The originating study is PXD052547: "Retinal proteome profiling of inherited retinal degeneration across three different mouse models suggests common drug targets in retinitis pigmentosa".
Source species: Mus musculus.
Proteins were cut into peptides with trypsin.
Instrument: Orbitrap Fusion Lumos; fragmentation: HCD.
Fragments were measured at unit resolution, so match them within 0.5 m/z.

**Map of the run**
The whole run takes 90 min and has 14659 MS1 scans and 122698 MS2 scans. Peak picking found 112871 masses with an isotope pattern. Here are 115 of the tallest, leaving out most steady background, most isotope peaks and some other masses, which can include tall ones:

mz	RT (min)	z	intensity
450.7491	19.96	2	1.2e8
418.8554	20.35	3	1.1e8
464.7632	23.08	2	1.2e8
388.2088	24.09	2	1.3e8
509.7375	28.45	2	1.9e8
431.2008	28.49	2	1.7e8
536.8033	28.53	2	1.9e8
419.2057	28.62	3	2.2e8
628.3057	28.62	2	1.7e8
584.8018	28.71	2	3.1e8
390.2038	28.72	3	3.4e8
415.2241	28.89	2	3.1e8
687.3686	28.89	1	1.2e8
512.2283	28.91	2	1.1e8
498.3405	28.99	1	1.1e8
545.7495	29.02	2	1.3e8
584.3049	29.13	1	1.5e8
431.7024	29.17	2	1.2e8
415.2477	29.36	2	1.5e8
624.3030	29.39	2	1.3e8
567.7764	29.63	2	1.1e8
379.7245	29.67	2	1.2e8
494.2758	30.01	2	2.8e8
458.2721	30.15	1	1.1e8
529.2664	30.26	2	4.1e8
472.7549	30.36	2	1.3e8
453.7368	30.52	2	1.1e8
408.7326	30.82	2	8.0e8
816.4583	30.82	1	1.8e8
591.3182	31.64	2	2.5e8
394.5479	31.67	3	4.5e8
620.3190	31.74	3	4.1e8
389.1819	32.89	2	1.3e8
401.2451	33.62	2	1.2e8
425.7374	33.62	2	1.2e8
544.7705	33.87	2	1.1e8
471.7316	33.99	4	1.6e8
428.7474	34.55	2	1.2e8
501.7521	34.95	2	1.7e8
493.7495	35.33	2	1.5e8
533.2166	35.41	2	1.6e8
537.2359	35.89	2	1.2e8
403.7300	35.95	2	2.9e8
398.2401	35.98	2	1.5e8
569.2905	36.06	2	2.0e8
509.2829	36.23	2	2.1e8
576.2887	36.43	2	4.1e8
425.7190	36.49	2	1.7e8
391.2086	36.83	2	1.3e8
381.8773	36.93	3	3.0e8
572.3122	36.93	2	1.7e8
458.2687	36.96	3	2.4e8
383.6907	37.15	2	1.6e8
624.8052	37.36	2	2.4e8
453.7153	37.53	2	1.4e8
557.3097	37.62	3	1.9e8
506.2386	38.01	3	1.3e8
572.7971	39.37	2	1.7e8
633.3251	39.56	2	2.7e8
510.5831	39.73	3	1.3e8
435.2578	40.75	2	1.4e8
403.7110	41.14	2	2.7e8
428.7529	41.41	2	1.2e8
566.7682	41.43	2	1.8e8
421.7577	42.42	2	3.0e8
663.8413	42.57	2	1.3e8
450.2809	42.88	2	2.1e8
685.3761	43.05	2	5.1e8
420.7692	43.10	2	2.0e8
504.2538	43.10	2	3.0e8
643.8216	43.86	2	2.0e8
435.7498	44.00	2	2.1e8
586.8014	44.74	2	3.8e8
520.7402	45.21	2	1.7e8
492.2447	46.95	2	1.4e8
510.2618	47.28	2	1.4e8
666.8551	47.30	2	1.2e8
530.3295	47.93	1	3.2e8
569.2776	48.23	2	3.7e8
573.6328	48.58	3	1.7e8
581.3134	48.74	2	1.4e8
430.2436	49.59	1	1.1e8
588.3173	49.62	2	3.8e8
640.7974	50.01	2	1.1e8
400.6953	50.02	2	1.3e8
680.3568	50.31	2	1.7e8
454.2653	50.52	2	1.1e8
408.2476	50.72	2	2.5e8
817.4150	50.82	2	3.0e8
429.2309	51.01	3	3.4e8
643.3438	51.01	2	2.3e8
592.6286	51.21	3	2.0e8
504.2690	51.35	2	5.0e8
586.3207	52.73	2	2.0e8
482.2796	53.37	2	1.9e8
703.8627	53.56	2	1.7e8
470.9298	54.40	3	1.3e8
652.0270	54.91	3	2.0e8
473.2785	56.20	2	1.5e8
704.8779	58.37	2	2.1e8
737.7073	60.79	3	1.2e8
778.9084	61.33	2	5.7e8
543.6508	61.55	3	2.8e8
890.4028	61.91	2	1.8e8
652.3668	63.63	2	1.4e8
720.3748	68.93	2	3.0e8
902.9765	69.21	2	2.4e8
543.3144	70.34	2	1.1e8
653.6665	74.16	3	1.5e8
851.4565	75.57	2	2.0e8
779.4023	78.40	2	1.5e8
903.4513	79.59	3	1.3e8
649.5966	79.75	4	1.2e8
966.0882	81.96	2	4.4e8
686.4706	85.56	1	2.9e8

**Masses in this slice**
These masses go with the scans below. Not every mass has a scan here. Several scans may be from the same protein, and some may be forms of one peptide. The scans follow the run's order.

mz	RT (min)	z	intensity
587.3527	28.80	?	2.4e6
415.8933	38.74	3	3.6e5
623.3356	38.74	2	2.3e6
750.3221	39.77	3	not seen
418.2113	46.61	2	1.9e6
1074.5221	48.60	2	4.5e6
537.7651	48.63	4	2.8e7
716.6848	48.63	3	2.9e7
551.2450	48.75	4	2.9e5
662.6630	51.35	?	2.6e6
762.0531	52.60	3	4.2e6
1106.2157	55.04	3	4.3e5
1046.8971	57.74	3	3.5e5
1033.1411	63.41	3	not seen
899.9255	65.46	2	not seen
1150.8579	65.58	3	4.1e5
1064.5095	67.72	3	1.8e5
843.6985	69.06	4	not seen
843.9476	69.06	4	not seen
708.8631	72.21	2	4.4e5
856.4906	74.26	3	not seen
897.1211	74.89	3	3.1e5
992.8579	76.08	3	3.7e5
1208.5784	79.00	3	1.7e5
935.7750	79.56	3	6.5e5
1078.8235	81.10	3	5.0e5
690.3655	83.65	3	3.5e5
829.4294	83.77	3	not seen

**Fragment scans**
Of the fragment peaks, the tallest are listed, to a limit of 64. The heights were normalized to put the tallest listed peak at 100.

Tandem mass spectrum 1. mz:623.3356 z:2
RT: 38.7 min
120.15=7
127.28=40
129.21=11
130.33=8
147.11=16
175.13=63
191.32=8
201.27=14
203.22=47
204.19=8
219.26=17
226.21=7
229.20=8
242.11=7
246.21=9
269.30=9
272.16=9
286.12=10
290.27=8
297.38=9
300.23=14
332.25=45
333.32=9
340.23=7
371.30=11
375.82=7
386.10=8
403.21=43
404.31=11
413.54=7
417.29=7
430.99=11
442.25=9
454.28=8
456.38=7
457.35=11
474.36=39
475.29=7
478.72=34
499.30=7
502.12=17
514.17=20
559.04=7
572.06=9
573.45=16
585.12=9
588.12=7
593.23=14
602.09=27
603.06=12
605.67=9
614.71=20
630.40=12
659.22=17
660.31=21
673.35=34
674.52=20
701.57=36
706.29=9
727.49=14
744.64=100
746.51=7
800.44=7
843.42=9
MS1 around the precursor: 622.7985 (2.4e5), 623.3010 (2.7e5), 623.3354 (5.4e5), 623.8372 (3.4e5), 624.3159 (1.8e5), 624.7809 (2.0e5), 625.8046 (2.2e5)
Proposed sequence: AMEAVAAQGK[+43.0058]VK - highly likely
Annotated peaks: y1 147.11; y2 246.21; y3 417.29; y4 474.36; y6 673.35; y7 744.64; y8 843.42; y11^2 588.12; b2 203.22; b3 332.25; b4 403.21; b5 502.12; b6 573.45; y1-H2O 129.21; y2-NH3 229.20; y4-H2O 456.38; y4-NH3 457.35; y7-NH3 727.49; a2 175.13; p-H2O^2 614.71; b4 M+1 404.31; y4 M+1 475.29

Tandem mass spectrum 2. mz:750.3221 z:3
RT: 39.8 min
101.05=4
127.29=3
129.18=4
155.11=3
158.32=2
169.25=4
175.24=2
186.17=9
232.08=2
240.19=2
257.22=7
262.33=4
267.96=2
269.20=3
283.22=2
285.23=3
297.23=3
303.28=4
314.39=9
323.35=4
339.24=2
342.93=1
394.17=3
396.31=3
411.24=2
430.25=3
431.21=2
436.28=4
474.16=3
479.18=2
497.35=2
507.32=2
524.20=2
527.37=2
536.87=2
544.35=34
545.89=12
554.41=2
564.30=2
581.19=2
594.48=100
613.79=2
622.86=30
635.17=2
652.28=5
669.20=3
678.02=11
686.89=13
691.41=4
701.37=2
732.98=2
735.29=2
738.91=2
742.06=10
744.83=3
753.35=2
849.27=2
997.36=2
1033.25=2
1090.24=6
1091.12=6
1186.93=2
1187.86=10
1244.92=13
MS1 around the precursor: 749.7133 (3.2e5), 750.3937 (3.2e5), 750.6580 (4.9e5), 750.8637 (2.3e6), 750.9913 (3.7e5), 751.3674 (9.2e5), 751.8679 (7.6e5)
Proposed sequence: GQAGEYEC[+57.0215]VTHN[+0.9840]GVNSAPDSR - more likely than not; alternatively GQAGEYEC[+57.0215]VTHNGVN[+0.9840]SAPDSR - less likely
Too few site-determining ions to place the modification firmly.
Annotated peaks for the leading candidate: y2 262.33; y4 474.16; y13^2 678.02; b2 186.17; b3 257.22; b4 314.39; b2-NH3 169.25; b4-NH3 297.23

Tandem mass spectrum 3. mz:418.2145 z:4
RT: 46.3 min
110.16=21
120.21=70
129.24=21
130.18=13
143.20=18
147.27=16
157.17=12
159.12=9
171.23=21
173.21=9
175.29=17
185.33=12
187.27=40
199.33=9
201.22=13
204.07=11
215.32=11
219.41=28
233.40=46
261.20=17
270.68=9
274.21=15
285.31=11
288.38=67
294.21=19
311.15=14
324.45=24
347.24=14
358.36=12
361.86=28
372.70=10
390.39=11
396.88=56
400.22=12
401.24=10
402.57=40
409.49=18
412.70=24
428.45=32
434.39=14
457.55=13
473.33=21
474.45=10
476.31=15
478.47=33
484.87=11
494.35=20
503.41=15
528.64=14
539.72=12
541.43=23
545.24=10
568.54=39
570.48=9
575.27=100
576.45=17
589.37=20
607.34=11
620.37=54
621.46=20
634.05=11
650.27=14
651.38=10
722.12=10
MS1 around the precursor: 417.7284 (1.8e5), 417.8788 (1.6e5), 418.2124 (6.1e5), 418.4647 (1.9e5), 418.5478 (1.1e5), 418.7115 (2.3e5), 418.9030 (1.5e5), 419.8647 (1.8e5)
Proposed sequence: EIQGFFSFPVDNLR isolated at M+1 - about even; alternatively HWPFM[+15.9949]VVNDAGRPK - less likely
More than one sequence is compatible with the scan.
Annotated peaks for the leading candidate: y1 175.29; y2 288.38; y3 402.57; y11^2 650.27; b4 428.45; b5 575.27; a2 215.32; imm. F 120.21; b5 M+1 576.45

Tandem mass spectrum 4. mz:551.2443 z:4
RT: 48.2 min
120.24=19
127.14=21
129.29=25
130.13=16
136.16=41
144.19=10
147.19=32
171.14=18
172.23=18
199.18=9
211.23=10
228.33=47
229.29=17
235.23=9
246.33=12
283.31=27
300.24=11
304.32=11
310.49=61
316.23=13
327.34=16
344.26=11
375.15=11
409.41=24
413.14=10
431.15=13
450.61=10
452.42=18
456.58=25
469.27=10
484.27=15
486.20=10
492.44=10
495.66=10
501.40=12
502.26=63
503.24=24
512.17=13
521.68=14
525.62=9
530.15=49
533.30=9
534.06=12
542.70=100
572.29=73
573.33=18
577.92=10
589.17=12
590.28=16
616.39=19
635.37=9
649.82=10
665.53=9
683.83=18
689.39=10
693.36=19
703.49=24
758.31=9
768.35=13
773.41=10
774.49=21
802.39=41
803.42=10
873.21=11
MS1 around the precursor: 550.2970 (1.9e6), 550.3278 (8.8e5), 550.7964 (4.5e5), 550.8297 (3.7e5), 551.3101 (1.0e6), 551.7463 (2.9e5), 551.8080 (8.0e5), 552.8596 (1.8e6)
Proposed sequence: SESHSASERSSSAESER[+0.9840]SYK - more likely than not; alternatively FPAEDEFPDLSSHNNHM[+15.9949]AK - less likely
More than one sequence is compatible with the scan.
Annotated peaks for the leading candidate: y1 147.19; y2 310.49; y7^2 450.61; y14^2 802.39; b3 304.32; b10^2 530.15; y5-H2O 665.53; imm. Y 136.16

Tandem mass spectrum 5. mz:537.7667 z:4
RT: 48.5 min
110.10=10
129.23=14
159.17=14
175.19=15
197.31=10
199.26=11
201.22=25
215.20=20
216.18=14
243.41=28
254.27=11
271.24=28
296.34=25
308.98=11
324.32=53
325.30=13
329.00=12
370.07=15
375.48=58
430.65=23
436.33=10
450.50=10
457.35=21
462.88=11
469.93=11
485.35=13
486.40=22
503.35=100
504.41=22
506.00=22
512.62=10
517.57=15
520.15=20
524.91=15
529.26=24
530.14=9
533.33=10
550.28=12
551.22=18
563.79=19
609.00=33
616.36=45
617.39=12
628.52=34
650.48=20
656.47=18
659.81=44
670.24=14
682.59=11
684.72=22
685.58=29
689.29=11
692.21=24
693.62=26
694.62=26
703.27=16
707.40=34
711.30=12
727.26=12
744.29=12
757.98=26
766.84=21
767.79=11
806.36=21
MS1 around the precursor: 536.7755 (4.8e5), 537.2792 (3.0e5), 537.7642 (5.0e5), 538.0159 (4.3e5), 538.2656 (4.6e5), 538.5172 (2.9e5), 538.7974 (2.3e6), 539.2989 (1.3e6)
Proposed sequence: HWPEWGSHAQTSQIQSIR - highly likely
Annotated peaks: y1 175.19; y3 375.48; y4 503.35; y5 616.36; b2 324.32; b4 550.28; b10^2 609.00; b13^2 766.84; y4-H2O 485.35; y4-NH3 486.40; a2 296.34; imm. H 110.10; imm. W 159.17; y4 M+1 504.41; y5 M+1 617.39

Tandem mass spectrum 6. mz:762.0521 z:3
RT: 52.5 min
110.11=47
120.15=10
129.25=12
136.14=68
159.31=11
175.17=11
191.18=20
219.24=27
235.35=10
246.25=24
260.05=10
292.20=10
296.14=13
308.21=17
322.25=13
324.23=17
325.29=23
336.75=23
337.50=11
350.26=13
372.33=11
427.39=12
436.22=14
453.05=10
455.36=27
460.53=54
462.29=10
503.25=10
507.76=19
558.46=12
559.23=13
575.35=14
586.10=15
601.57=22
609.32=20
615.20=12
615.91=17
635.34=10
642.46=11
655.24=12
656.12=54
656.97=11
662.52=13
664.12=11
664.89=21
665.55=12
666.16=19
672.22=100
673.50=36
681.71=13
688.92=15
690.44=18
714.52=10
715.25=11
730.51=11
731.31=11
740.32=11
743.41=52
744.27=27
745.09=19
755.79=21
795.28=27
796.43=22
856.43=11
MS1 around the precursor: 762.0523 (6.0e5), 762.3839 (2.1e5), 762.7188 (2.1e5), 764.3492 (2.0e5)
Proposed sequence: SGYQQAASEHGLVVIAPDTSPR isolated at M+1 - highly likely
Annotated peaks: y1 175.17; y4 460.53; y5 575.35; y6 672.22; y7 743.41; y8 856.43; y13^2 681.71; b3 308.21; b4 436.22; b6 635.34; b13^2 664.89; b14^2 714.52; b13-H2O^2 656.12; imm. H 110.11; imm. Y 136.14; y7 M+1 744.27

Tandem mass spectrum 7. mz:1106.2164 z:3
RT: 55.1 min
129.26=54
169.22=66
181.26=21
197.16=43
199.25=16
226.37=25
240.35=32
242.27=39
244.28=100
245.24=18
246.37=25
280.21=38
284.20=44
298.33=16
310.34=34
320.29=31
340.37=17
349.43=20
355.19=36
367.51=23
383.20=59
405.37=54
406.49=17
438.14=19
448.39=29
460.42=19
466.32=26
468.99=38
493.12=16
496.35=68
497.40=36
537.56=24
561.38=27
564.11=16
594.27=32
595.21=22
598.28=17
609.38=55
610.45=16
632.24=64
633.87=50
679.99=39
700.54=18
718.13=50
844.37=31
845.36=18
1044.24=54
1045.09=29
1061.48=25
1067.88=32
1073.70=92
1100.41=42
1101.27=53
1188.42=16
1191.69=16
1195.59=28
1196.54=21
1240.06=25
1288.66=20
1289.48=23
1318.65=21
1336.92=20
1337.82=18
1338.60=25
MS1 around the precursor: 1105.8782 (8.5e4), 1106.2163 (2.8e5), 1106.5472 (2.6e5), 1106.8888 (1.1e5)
Proposed sequence: YVC[+57.0215]VGTN[+0.9840]M[+15.9949]VGERESEVAELTVLERPSFVK isolated at M+1 - less likely; alternatively YVC[+57.0215]VGTNM[+15.9949]VGERESEVAELTVLERPSFVK isolated at M+2 - less likely
The 1 Da shift has two readings: isotope or deamidation.
Annotated peaks for the leading candidate: y2 246.37; y3^2 197.16; y6^2 367.51; y11 1288.66; y23^2 1318.65; b5-H2O 561.38

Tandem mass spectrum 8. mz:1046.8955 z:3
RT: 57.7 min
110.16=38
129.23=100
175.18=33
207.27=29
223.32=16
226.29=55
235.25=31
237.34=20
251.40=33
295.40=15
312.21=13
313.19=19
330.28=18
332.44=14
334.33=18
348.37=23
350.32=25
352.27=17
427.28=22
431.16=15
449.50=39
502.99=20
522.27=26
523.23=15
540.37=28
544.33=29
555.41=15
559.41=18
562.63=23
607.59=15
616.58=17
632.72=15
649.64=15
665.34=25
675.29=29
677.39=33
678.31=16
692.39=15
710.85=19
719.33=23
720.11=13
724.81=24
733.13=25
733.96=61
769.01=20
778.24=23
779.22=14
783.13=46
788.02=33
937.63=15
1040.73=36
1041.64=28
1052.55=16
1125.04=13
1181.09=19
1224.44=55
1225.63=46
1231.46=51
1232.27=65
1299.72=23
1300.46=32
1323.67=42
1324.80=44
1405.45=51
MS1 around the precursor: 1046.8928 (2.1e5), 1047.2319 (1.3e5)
Proposed sequence: SNKPIHTIILN[+0.9840]PHVHLVGDDAAC[+57.0215]IAYIR - highly likely
Annotated peaks: y1 175.18; y3^2 226.29; y4 522.27; y9 1052.55; y11 1224.44; y12 1323.67; y20^2 1125.04; y21^2 1181.09; y22^2 1231.46; y23^2 1300.46; y25^2 1405.45; b3 330.28; b4 427.28; b5 540.37; b6 677.39; b9^2 502.99; b10^2 559.41; b12^2 665.34; b13^2 733.96; b3-H2O 312.21; b3-NH3 313.19; y8 or y25^3 937.63; imm. H 110.16; b6 M+1 678.31; y11 M+1 1225.63; y12 M+1 1324.80

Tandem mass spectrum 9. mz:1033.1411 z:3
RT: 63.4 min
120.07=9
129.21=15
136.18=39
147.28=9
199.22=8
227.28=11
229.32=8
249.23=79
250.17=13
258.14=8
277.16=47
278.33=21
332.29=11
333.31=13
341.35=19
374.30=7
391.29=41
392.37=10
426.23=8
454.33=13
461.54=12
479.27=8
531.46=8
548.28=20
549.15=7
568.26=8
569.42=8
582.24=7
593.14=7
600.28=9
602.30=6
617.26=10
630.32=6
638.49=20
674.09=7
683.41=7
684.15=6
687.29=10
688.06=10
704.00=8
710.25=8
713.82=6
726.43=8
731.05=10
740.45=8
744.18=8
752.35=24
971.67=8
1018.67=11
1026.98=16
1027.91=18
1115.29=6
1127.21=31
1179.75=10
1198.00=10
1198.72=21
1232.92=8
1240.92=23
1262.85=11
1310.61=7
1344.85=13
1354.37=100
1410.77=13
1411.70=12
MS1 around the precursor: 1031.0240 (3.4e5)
Proposed sequence: LYNPENIYLSEHGGGAGNN[+0.9840]WASGFSQGEK - less likely; alternatively LYNPENIYLSEHGGGAGN[+0.9840]NWASGFSQGEK - less likely; alternatively LYNPENIYLSEHGGGAGNNWASGFSQGEK isolated at M+1 - less likely; alternatively LYNPEN[+0.9840]IYLSEHGGGAGNNWASGFSQGEK - less likely
Annotated peaks for the leading candidate: y1 147.28; y3 333.31; y5 548.28; y7 752.35; y22^2 1127.21; y24^2 1240.92; y26^2 1354.37; b2 277.16; b3 391.29; b5 617.26; y1-H2O 129.21; y2-H2O 258.14; b3-NH3 374.30; b5-NH3 600.28; a2 249.23; imm. F 120.07; imm. Y 136.18; b3 M+1 392.37; y5 M+1 549.15

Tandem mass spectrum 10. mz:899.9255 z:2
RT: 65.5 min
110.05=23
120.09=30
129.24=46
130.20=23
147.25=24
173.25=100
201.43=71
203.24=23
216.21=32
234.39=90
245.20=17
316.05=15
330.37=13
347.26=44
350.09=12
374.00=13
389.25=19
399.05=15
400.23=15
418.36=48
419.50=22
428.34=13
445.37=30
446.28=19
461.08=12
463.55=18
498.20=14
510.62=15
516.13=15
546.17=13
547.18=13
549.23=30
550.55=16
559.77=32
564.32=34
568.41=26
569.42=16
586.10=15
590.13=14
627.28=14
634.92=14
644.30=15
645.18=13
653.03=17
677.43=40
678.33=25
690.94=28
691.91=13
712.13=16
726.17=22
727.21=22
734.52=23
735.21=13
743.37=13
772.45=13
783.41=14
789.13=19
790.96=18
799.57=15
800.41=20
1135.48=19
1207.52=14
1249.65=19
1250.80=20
Proposed sequence: SIEDFAHSSFQMALSK isolated at M+1 - more likely than not; alternatively SIEDFAHSSFQ[+0.9840]MALSK - less likely
The 1 Da shift has two readings: isotope or deamidation.
Annotated peaks for the leading candidate: y1 147.25; y2 234.39; y3 347.26; y4 418.36; y5 549.23; y6 677.43; y10 1135.48; y10^2 568.41; y13^2 735.21; y14^2 799.57; b2 201.43; b4 445.37; b7 800.41; b11 1249.65; y1-H2O 129.24; y2-H2O 216.21; a2 173.25; a5 564.32; a7 772.45; b3 or y3-NH3 330.37; imm. H 110.05; imm. F 120.09

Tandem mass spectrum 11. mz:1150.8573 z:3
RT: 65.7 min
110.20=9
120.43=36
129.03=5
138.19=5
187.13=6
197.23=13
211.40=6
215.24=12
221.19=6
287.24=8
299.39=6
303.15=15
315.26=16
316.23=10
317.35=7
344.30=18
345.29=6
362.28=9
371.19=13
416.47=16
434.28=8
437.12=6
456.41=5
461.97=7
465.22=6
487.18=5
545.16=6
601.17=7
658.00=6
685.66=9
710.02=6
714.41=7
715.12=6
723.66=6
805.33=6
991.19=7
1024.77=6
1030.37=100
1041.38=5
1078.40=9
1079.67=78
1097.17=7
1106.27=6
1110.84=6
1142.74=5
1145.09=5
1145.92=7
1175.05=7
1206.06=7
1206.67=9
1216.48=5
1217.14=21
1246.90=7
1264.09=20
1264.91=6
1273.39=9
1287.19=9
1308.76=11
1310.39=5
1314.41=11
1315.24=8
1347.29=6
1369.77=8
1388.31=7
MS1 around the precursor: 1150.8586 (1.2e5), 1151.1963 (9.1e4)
Proposed sequence: ITFPGC[+57.0215]FTN[+0.9840]SC[+57.0215]C[+57.0215]SHPLSNPGELEENNAIGVK - about even; alternatively ITFPGC[+57.0215]FTNSC[+57.0215]C[+57.0215]SHPLSN[+0.9840]PGELEENNAIGVK - less likely; alternatively ITFPGC[+57.0215]FTNSC[+57.0215]C[+57.0215]SHPLSNPGELEEN[+0.9840]NAIGVK - less likely
Too few site-determining ions to place the modification firmly.
Annotated peaks for the leading candidate: y3 303.15; y4 416.47; y13 1369.77; y13^2 685.66; y22^2 1206.67; y23^2 1264.09; y24^2 1314.41; y25^2 1388.31; y28^3 1030.37; y29^3 1079.67; b2 215.24; b3 362.28; b2-H2O 197.23; b3-H2O 344.30; a2 187.13; p-H2O^3 1145.09; imm. H 110.20; imm. F 120.43

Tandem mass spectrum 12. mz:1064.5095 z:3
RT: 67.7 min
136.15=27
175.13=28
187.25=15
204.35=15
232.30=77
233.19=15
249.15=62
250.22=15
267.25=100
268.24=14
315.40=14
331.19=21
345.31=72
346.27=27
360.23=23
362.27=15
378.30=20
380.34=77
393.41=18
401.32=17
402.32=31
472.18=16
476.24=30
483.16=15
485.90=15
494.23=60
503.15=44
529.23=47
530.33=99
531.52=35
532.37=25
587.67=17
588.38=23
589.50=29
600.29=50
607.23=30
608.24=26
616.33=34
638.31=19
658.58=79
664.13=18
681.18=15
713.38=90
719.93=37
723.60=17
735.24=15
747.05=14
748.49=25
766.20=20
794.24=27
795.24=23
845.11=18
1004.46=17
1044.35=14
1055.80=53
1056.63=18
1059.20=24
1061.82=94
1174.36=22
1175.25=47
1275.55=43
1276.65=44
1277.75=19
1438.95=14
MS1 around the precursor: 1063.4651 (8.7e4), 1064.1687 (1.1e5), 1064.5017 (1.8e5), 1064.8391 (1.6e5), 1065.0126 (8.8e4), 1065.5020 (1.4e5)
Proposed sequence: VASGNDHLVMLTNDGDLYTLGC[+57.0215]GEQGQLGR isolated at M+1 - highly likely
Annotated peaks: y1 175.13; y2 232.30; y3 345.31; y5 530.33; y6 658.58; y9 1004.46; y9^2 503.15; y10 1061.82; y12 1275.55; y12^2 638.31; y13^2 719.93; b4 315.40; b7 681.18; b22^2 1174.36; a5 401.32; y26^2 or y13 1438.95; imm. Y 136.15; y5 M+1 531.52

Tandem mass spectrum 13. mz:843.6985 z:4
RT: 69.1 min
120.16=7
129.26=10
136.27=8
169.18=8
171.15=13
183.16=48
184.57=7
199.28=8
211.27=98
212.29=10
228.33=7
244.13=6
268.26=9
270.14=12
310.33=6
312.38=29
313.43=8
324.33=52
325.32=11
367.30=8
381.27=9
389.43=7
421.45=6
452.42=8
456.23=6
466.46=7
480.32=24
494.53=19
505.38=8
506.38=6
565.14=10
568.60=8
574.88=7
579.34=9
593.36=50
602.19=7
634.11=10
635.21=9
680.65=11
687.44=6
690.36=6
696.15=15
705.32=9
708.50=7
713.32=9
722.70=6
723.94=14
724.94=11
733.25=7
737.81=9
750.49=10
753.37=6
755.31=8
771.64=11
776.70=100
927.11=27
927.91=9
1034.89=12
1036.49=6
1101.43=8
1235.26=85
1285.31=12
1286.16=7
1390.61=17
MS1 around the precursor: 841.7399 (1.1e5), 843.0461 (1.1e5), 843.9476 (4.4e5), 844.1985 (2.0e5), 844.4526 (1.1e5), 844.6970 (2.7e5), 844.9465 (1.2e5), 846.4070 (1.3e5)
Proposed sequence: LGVPLLPLTPAVYHGATEKPTEQPVEESGWR - highly likely
Annotated peaks: y4 505.38; y5 634.11; y19^2 1101.43; y23^2 1285.31; y25^2 1390.61; y25^3 927.11; y28^3 1034.89; b2 171.15; b3 270.14; b4 367.30; b5 480.32; b6 593.36; b7 690.36

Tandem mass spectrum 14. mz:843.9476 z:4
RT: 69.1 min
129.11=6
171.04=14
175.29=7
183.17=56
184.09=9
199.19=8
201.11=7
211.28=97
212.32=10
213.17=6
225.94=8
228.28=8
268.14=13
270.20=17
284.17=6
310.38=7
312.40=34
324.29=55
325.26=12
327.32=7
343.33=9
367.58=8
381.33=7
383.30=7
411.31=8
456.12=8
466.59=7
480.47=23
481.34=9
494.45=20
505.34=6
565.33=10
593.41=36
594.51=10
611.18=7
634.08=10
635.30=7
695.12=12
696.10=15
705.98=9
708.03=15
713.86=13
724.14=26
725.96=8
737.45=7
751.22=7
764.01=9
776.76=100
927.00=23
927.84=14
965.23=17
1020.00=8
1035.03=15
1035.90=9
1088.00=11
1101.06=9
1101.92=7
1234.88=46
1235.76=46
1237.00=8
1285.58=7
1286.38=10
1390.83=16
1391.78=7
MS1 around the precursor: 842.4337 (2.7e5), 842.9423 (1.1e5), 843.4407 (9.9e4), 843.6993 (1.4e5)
Proposed sequence: LGVPLLPLTPAVYHGATEKPTEQPVEESGWR isolated at M+1 - more likely than not; alternatively LGVPLLPLTPAVYHGATEKPTEQ[+0.9840]PVEESGWR - less likely
The 1 Da shift has two readings: isotope or deamidation.
Annotated peaks for the leading candidate: y1 175.29; y4 505.34; y5 634.08; y12^2 708.03; y19^2 1101.06; y22^2 1234.88; y23^2 1285.58; y26^3 965.23; y28^3 1035.03; b2 171.04; b3 270.20; b6 593.41; y2-H2O 343.33; a6 565.33; b5 or y8^2 480.47; b6 M+1 594.51

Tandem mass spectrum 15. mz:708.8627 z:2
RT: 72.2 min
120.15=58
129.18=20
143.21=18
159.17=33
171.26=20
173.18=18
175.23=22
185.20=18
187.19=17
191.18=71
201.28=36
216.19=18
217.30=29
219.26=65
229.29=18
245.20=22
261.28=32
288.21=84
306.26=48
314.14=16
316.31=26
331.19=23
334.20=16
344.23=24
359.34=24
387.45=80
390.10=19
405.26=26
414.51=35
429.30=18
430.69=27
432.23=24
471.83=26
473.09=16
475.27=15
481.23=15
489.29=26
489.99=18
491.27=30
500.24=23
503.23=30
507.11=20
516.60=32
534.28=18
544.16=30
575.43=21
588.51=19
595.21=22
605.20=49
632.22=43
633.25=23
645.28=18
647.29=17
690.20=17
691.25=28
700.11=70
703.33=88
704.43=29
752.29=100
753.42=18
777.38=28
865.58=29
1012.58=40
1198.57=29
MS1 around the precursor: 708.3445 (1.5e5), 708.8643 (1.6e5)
Proposed sequence: AFSVFLFNTENK - almost certain
Annotated peaks: y2 261.28; y3 390.10; y4 491.27; y5 605.20; y6 752.29; y7 865.58; y8 1012.58; y8^2 507.11; y10 1198.57; b2 219.26; b3 306.26; b4 405.26; y1-H2O 129.18; b2-H2O 201.28; b3-H2O 288.21; b5-H2O 534.28; b6-H2O 647.29; a2 191.18; p-H2O^2 700.11; imm. F 120.15; y6 M+1 753.42

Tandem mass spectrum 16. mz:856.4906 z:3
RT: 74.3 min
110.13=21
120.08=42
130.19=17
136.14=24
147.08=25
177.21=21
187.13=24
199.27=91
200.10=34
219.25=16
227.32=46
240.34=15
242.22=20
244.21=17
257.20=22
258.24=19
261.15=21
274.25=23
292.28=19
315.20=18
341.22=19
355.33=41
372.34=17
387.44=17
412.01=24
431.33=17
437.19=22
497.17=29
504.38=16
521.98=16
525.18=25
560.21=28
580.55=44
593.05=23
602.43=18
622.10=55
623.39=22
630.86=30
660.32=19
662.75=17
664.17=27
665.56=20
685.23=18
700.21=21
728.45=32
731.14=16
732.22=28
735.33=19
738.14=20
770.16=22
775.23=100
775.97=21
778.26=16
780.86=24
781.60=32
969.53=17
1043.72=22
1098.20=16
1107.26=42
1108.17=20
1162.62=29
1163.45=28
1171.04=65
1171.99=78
Proposed sequence: LIQQFLTLRPDQQLHIFNTLK isolated at M+1 - less likely; alternatively LIQQFLTLRPDQQ[+0.9840]LHIFNTLK - less likely; alternatively LIQQFLTLRPDQ[+0.9840]QLHIFNTLK - less likely
Annotated peaks for the leading candidate: y1 147.08; y6 735.33; y16^2 969.53; y19^2 1171.04; b2 227.32; b3 355.33; b19^3 770.16; y1-NH3 130.19; a2 199.27; y2-H2O or b4^2 242.22; imm. H 110.13; imm. F 120.08

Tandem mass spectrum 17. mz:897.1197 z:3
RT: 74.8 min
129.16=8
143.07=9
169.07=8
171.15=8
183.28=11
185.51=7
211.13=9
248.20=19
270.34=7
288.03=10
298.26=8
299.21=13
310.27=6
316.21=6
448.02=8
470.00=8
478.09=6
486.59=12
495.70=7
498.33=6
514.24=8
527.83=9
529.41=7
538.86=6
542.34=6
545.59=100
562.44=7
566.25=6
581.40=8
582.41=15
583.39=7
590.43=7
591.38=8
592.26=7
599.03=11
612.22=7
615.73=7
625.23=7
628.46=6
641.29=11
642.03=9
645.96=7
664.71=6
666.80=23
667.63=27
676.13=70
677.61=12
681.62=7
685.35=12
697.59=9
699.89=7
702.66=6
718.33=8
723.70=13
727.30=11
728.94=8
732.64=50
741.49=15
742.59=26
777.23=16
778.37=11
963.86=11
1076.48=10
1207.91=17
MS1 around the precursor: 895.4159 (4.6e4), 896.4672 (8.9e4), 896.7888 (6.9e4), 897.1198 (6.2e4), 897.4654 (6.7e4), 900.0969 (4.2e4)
Proposed sequence: GLQVVEHAC[+57.0215]SVTSLMLGETMPSITK isolated at M+1 - highly likely
Annotated peaks: y2 248.20; y5 545.59; y7 777.23; y10 1076.48; y10^2 538.86; y18^2 963.86; b2 171.15; b3 299.21; b12^2 641.29; b14^2 741.49; y1-H2O 129.16; b14-H2O^2 732.64; a2 143.07; y6 or b13-H2O^2 676.13

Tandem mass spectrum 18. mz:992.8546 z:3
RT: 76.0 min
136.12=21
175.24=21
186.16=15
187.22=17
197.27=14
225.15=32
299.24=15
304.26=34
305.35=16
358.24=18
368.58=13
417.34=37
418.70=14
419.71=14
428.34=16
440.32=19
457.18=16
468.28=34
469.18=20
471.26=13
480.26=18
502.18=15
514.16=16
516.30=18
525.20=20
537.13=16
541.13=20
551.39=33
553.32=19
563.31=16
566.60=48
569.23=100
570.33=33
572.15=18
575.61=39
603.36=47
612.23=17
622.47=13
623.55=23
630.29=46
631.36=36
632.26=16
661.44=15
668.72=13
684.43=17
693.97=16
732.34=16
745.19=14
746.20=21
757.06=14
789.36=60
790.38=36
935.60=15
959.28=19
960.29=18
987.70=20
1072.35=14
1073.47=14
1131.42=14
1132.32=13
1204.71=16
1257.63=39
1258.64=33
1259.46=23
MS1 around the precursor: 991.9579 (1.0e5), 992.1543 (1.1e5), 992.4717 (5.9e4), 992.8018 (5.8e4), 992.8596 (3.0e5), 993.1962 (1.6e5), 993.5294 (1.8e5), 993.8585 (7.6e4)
Proposed sequence: SHNTEPGLVLTLGQGDVGQLGLGESVLER isolated at M+1 - highly likely
Annotated peaks: y1 175.24; y2 304.26; y3 417.34; y4 516.30; y5 603.36; y6 732.34; y7 789.36; y9^2 480.26; y10^2 537.13; y12 1257.63; b2 225.15; b4 440.32; b5 569.23; b8^2 418.70; b9 935.60; b9^2 468.28; b11^2 575.61; a2 197.27; b5 M+1 570.33; y7 M+1 790.38; y12 M+1 1258.64

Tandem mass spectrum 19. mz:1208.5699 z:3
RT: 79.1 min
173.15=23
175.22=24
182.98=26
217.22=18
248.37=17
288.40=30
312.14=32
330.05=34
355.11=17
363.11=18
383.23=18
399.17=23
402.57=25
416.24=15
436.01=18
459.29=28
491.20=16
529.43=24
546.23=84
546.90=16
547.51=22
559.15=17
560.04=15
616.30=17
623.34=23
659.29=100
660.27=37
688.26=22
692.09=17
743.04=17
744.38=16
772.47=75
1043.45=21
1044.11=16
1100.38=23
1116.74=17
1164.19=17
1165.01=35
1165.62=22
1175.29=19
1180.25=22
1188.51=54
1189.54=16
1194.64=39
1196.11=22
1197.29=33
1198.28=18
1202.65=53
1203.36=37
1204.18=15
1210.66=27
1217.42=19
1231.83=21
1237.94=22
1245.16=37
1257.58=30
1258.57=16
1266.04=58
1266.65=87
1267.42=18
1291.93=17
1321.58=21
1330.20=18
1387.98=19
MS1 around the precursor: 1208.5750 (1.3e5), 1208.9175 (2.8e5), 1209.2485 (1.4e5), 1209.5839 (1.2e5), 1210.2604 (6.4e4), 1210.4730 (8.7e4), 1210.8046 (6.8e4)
Proposed sequence: EAESC[+57.0215]DC[+57.0215]LQGFQLTHSLGGGTGSGMGTLLISK[+43.0058]IR - highly likely
Annotated peaks: y1 175.22; y2 288.40; y3 459.29; y4 546.23; y5 659.29; y6 772.47; y11 1231.83; y11^2 616.30; y22^2 1100.38; y23^2 1164.19; y24^2 1237.94; y25^2 1266.65; y26^2 1330.20; y33^3 1165.62; b3 330.05; b6 692.09; b23^2 1197.29; b2-H2O 182.98; b3-H2O 312.14; b4-H2O 399.17; b5-H2O 559.15; a2 173.15; y9 or y21^2 1043.45; p-H2O^3 1202.65; y5 M+1 660.27

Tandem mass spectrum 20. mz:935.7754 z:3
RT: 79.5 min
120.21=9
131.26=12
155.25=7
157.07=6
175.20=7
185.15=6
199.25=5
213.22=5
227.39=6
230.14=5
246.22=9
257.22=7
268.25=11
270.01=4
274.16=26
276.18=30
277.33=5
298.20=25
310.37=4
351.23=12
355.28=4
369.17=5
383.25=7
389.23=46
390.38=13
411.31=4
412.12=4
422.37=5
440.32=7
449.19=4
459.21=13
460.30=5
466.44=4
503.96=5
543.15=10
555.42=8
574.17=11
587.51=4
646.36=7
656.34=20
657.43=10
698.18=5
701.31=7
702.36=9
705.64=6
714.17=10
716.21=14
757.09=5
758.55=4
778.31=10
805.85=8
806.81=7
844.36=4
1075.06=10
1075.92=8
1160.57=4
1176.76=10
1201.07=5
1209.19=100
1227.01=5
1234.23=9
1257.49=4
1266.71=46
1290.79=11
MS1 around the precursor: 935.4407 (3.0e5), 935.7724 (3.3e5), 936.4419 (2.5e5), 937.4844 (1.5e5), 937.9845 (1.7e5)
Proposed sequence: IC[+57.0215]DPGLTAFEPEALGNLVEGM[+15.9949]DFHR isolated at M+1 - about even; alternatively IC[+57.0215]DPGLTAFEPEALGN[+0.9840]LVEGM[+15.9949]DFHR - about even
The 1 Da shift has two readings: isotope or deamidation.
Annotated peaks for the leading candidate: y1 175.20; y3 459.21; y3^2 230.14; y4 574.17; y6 778.31; y8^2 503.96; y11 1290.79; y12^2 702.36; y19^2 1075.06; b2 274.16; b3 389.23; b5 543.15; b6 656.34; b13^2 701.31; a2 246.22; imm. F 120.21; b3 M+1 390.38; y3 M+1 460.30; b6 M+1 657.43

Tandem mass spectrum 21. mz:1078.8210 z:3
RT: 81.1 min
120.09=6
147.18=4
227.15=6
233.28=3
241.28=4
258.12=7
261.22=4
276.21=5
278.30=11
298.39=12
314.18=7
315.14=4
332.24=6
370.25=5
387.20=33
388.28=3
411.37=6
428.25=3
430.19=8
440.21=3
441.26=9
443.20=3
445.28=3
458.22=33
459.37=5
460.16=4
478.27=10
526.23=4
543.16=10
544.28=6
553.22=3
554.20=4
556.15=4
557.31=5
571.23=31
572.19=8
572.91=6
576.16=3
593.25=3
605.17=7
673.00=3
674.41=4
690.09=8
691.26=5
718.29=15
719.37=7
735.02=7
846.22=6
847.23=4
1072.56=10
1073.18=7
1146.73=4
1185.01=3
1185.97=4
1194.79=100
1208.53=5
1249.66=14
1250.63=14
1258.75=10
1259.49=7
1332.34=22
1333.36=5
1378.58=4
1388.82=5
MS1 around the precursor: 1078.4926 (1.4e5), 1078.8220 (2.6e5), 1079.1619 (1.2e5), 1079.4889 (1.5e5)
Proposed sequence: not identified

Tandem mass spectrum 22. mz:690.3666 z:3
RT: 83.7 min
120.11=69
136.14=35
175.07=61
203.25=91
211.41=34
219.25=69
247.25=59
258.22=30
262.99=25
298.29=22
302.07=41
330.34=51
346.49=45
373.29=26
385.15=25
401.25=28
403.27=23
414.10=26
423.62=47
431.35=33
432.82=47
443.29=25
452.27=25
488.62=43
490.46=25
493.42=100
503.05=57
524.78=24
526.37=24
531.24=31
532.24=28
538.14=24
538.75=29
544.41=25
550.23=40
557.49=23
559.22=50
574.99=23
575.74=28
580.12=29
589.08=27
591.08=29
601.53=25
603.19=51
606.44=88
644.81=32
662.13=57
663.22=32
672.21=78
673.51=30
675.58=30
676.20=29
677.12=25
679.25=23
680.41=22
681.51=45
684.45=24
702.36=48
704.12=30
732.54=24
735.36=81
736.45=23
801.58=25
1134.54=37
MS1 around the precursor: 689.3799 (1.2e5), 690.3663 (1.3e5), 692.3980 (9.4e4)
Proposed sequence: MAVTFIGNSTAIQELFK[+43.0058]R - highly likely
Annotated peaks: y3 493.42; y3^2 247.25; y4 606.44; y5 735.36; y9^2 574.99; y11^2 675.58; y12^2 704.12; b2 203.25; b3 302.07; b4 403.27; b5 550.23; b14^2 732.54; b4-H2O 385.15; b9-H2O^2 452.27; y1 or a2 175.07; p-H2O^3 684.45; imm. F 120.11; y5 M+1 736.45

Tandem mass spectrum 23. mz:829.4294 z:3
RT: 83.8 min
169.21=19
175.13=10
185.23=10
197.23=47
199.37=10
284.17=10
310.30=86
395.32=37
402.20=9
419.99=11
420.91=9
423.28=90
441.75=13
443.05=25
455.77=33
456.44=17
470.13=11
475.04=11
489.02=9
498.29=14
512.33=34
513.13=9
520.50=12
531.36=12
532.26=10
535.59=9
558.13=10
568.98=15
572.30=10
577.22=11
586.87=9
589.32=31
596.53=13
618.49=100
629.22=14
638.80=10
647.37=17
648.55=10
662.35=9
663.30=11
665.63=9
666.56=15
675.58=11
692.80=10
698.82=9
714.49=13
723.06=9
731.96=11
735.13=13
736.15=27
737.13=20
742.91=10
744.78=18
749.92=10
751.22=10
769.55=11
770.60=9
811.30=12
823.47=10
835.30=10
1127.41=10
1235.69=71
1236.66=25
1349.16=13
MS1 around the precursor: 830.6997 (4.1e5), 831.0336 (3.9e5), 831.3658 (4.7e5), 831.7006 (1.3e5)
Proposed sequence: GHM[+15.9949]LADVVAIIGTQDIVFGEIDR isolated at M+1 - highly likely
Annotated peaks: y1 175.13; y5 589.32; y6 736.15; y7 835.30; y10^2 596.53; y12^2 675.58; y13^2 731.96; b9^2 455.77; b10^2 512.33; b11^2 568.98; b15^2 769.55; y5-NH3 572.30; a5 498.29

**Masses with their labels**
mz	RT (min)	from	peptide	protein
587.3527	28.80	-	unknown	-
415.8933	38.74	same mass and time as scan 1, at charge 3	AMEAVAAQGK[+43.0058]VK	Pgam1
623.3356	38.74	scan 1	AMEAVAAQGK[+43.0058]VK	Pgam1
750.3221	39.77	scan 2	GQAGEYEC[+57.0215]VTHN[+0.9840]GVNSAPDSR (uncertain)	Iglon5, if the peptide is right
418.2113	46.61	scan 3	EIQGFFSFPVDNLR isolated at M+1 (uncertain)	Prpsap1, if the peptide is right
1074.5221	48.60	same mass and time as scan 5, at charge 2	HWPEWGSHAQTSQIQSIR	Cryba1
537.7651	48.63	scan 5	HWPEWGSHAQTSQIQSIR	Cryba1
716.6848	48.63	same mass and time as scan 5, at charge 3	HWPEWGSHAQTSQIQSIR	Cryba1
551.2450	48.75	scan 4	SESHSASERSSSAESER[+0.9840]SYK (uncertain)	Prpf40a, if the peptide is right
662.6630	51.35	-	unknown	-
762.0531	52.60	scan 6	SGYQQAASEHGLVVIAPDTSPR isolated at M+1	Esd
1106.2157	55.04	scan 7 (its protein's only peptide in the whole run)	YVC[+57.0215]VGTN[+0.9840]M[+15.9949]VGERESEVAELTVLERPSFVK isolated at M+1 (only a guess)	Robo1, if the peptide is right (rests on one peptide)
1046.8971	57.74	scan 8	SNKPIHTIILN[+0.9840]PHVHLVGDDAAC[+57.0215]IAYIR	Camk2d
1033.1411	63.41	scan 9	LYNPENIYLSEHGGGAGNN[+0.9840]WASGFSQGEK (modification uncertain)	Tubg1
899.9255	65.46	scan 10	SIEDFAHSSFQMALSK isolated at M+1 (uncertain)	Idh1
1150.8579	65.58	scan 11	ITFPGC[+57.0215]FTN[+0.9840]SC[+57.0215]C[+57.0215]SHPLSNPGELEENNAIGVK (uncertain)	Idi1, if the peptide is right
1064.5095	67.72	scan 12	VASGNDHLVMLTNDGDLYTLGC[+57.0215]GEQGQLGR isolated at M+1	Rcc1
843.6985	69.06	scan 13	LGVPLLPLTPAVYHGATEKPTEQPVEESGWR	Acsf3
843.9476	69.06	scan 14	LGVPLLPLTPAVYHGATEKPTEQPVEESGWR isolated at M+1 (uncertain)	Acsf3, if the peptide is right
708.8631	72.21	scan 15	AFSVFLFNTENK	Idi1
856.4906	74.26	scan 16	LIQQFLTLRPDQQLHIFNTLK isolated at M+1 (only a guess)	Cds2, if the peptide is right
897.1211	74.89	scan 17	GLQVVEHAC[+57.0215]SVTSLMLGETMPSITK isolated at M+1	Aldh6a1
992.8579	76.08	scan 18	SHNTEPGLVLTLGQGDVGQLGLGESVLER isolated at M+1	Rcc1
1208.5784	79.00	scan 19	EAESC[+57.0215]DC[+57.0215]LQGFQLTHSLGGGTGSGMGTLLISK[+43.0058]IR	Tubb5 (or a close relative)
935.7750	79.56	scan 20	IC[+57.0215]DPGLTAFEPEALGNLVEGM[+15.9949]DFHR isolated at M+1 (only a guess)	Camk2d, if the peptide is right
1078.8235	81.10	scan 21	unknown	-
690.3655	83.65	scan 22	MAVTFIGNSTAIQELFK[+43.0058]R	Tubb5
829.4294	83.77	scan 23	GHM[+15.9949]LADVVAIIGTQDIVFGEIDR isolated at M+1	Ndufs2

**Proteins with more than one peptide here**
- Scans 12 and 18: 2 peptides of Regulator of chromosome condensation (Rcc1, Q8VE37). These scans cover residues 29-57 and 177-206 of its 421 residues.
- Scans 19 and 22: 2 peptides of Tubulin beta-5 chain (Tubb5, P99024). These scans cover residues 123-156 and 363-380 of its 444 residues. 1 of the peptides could also come from a close relative.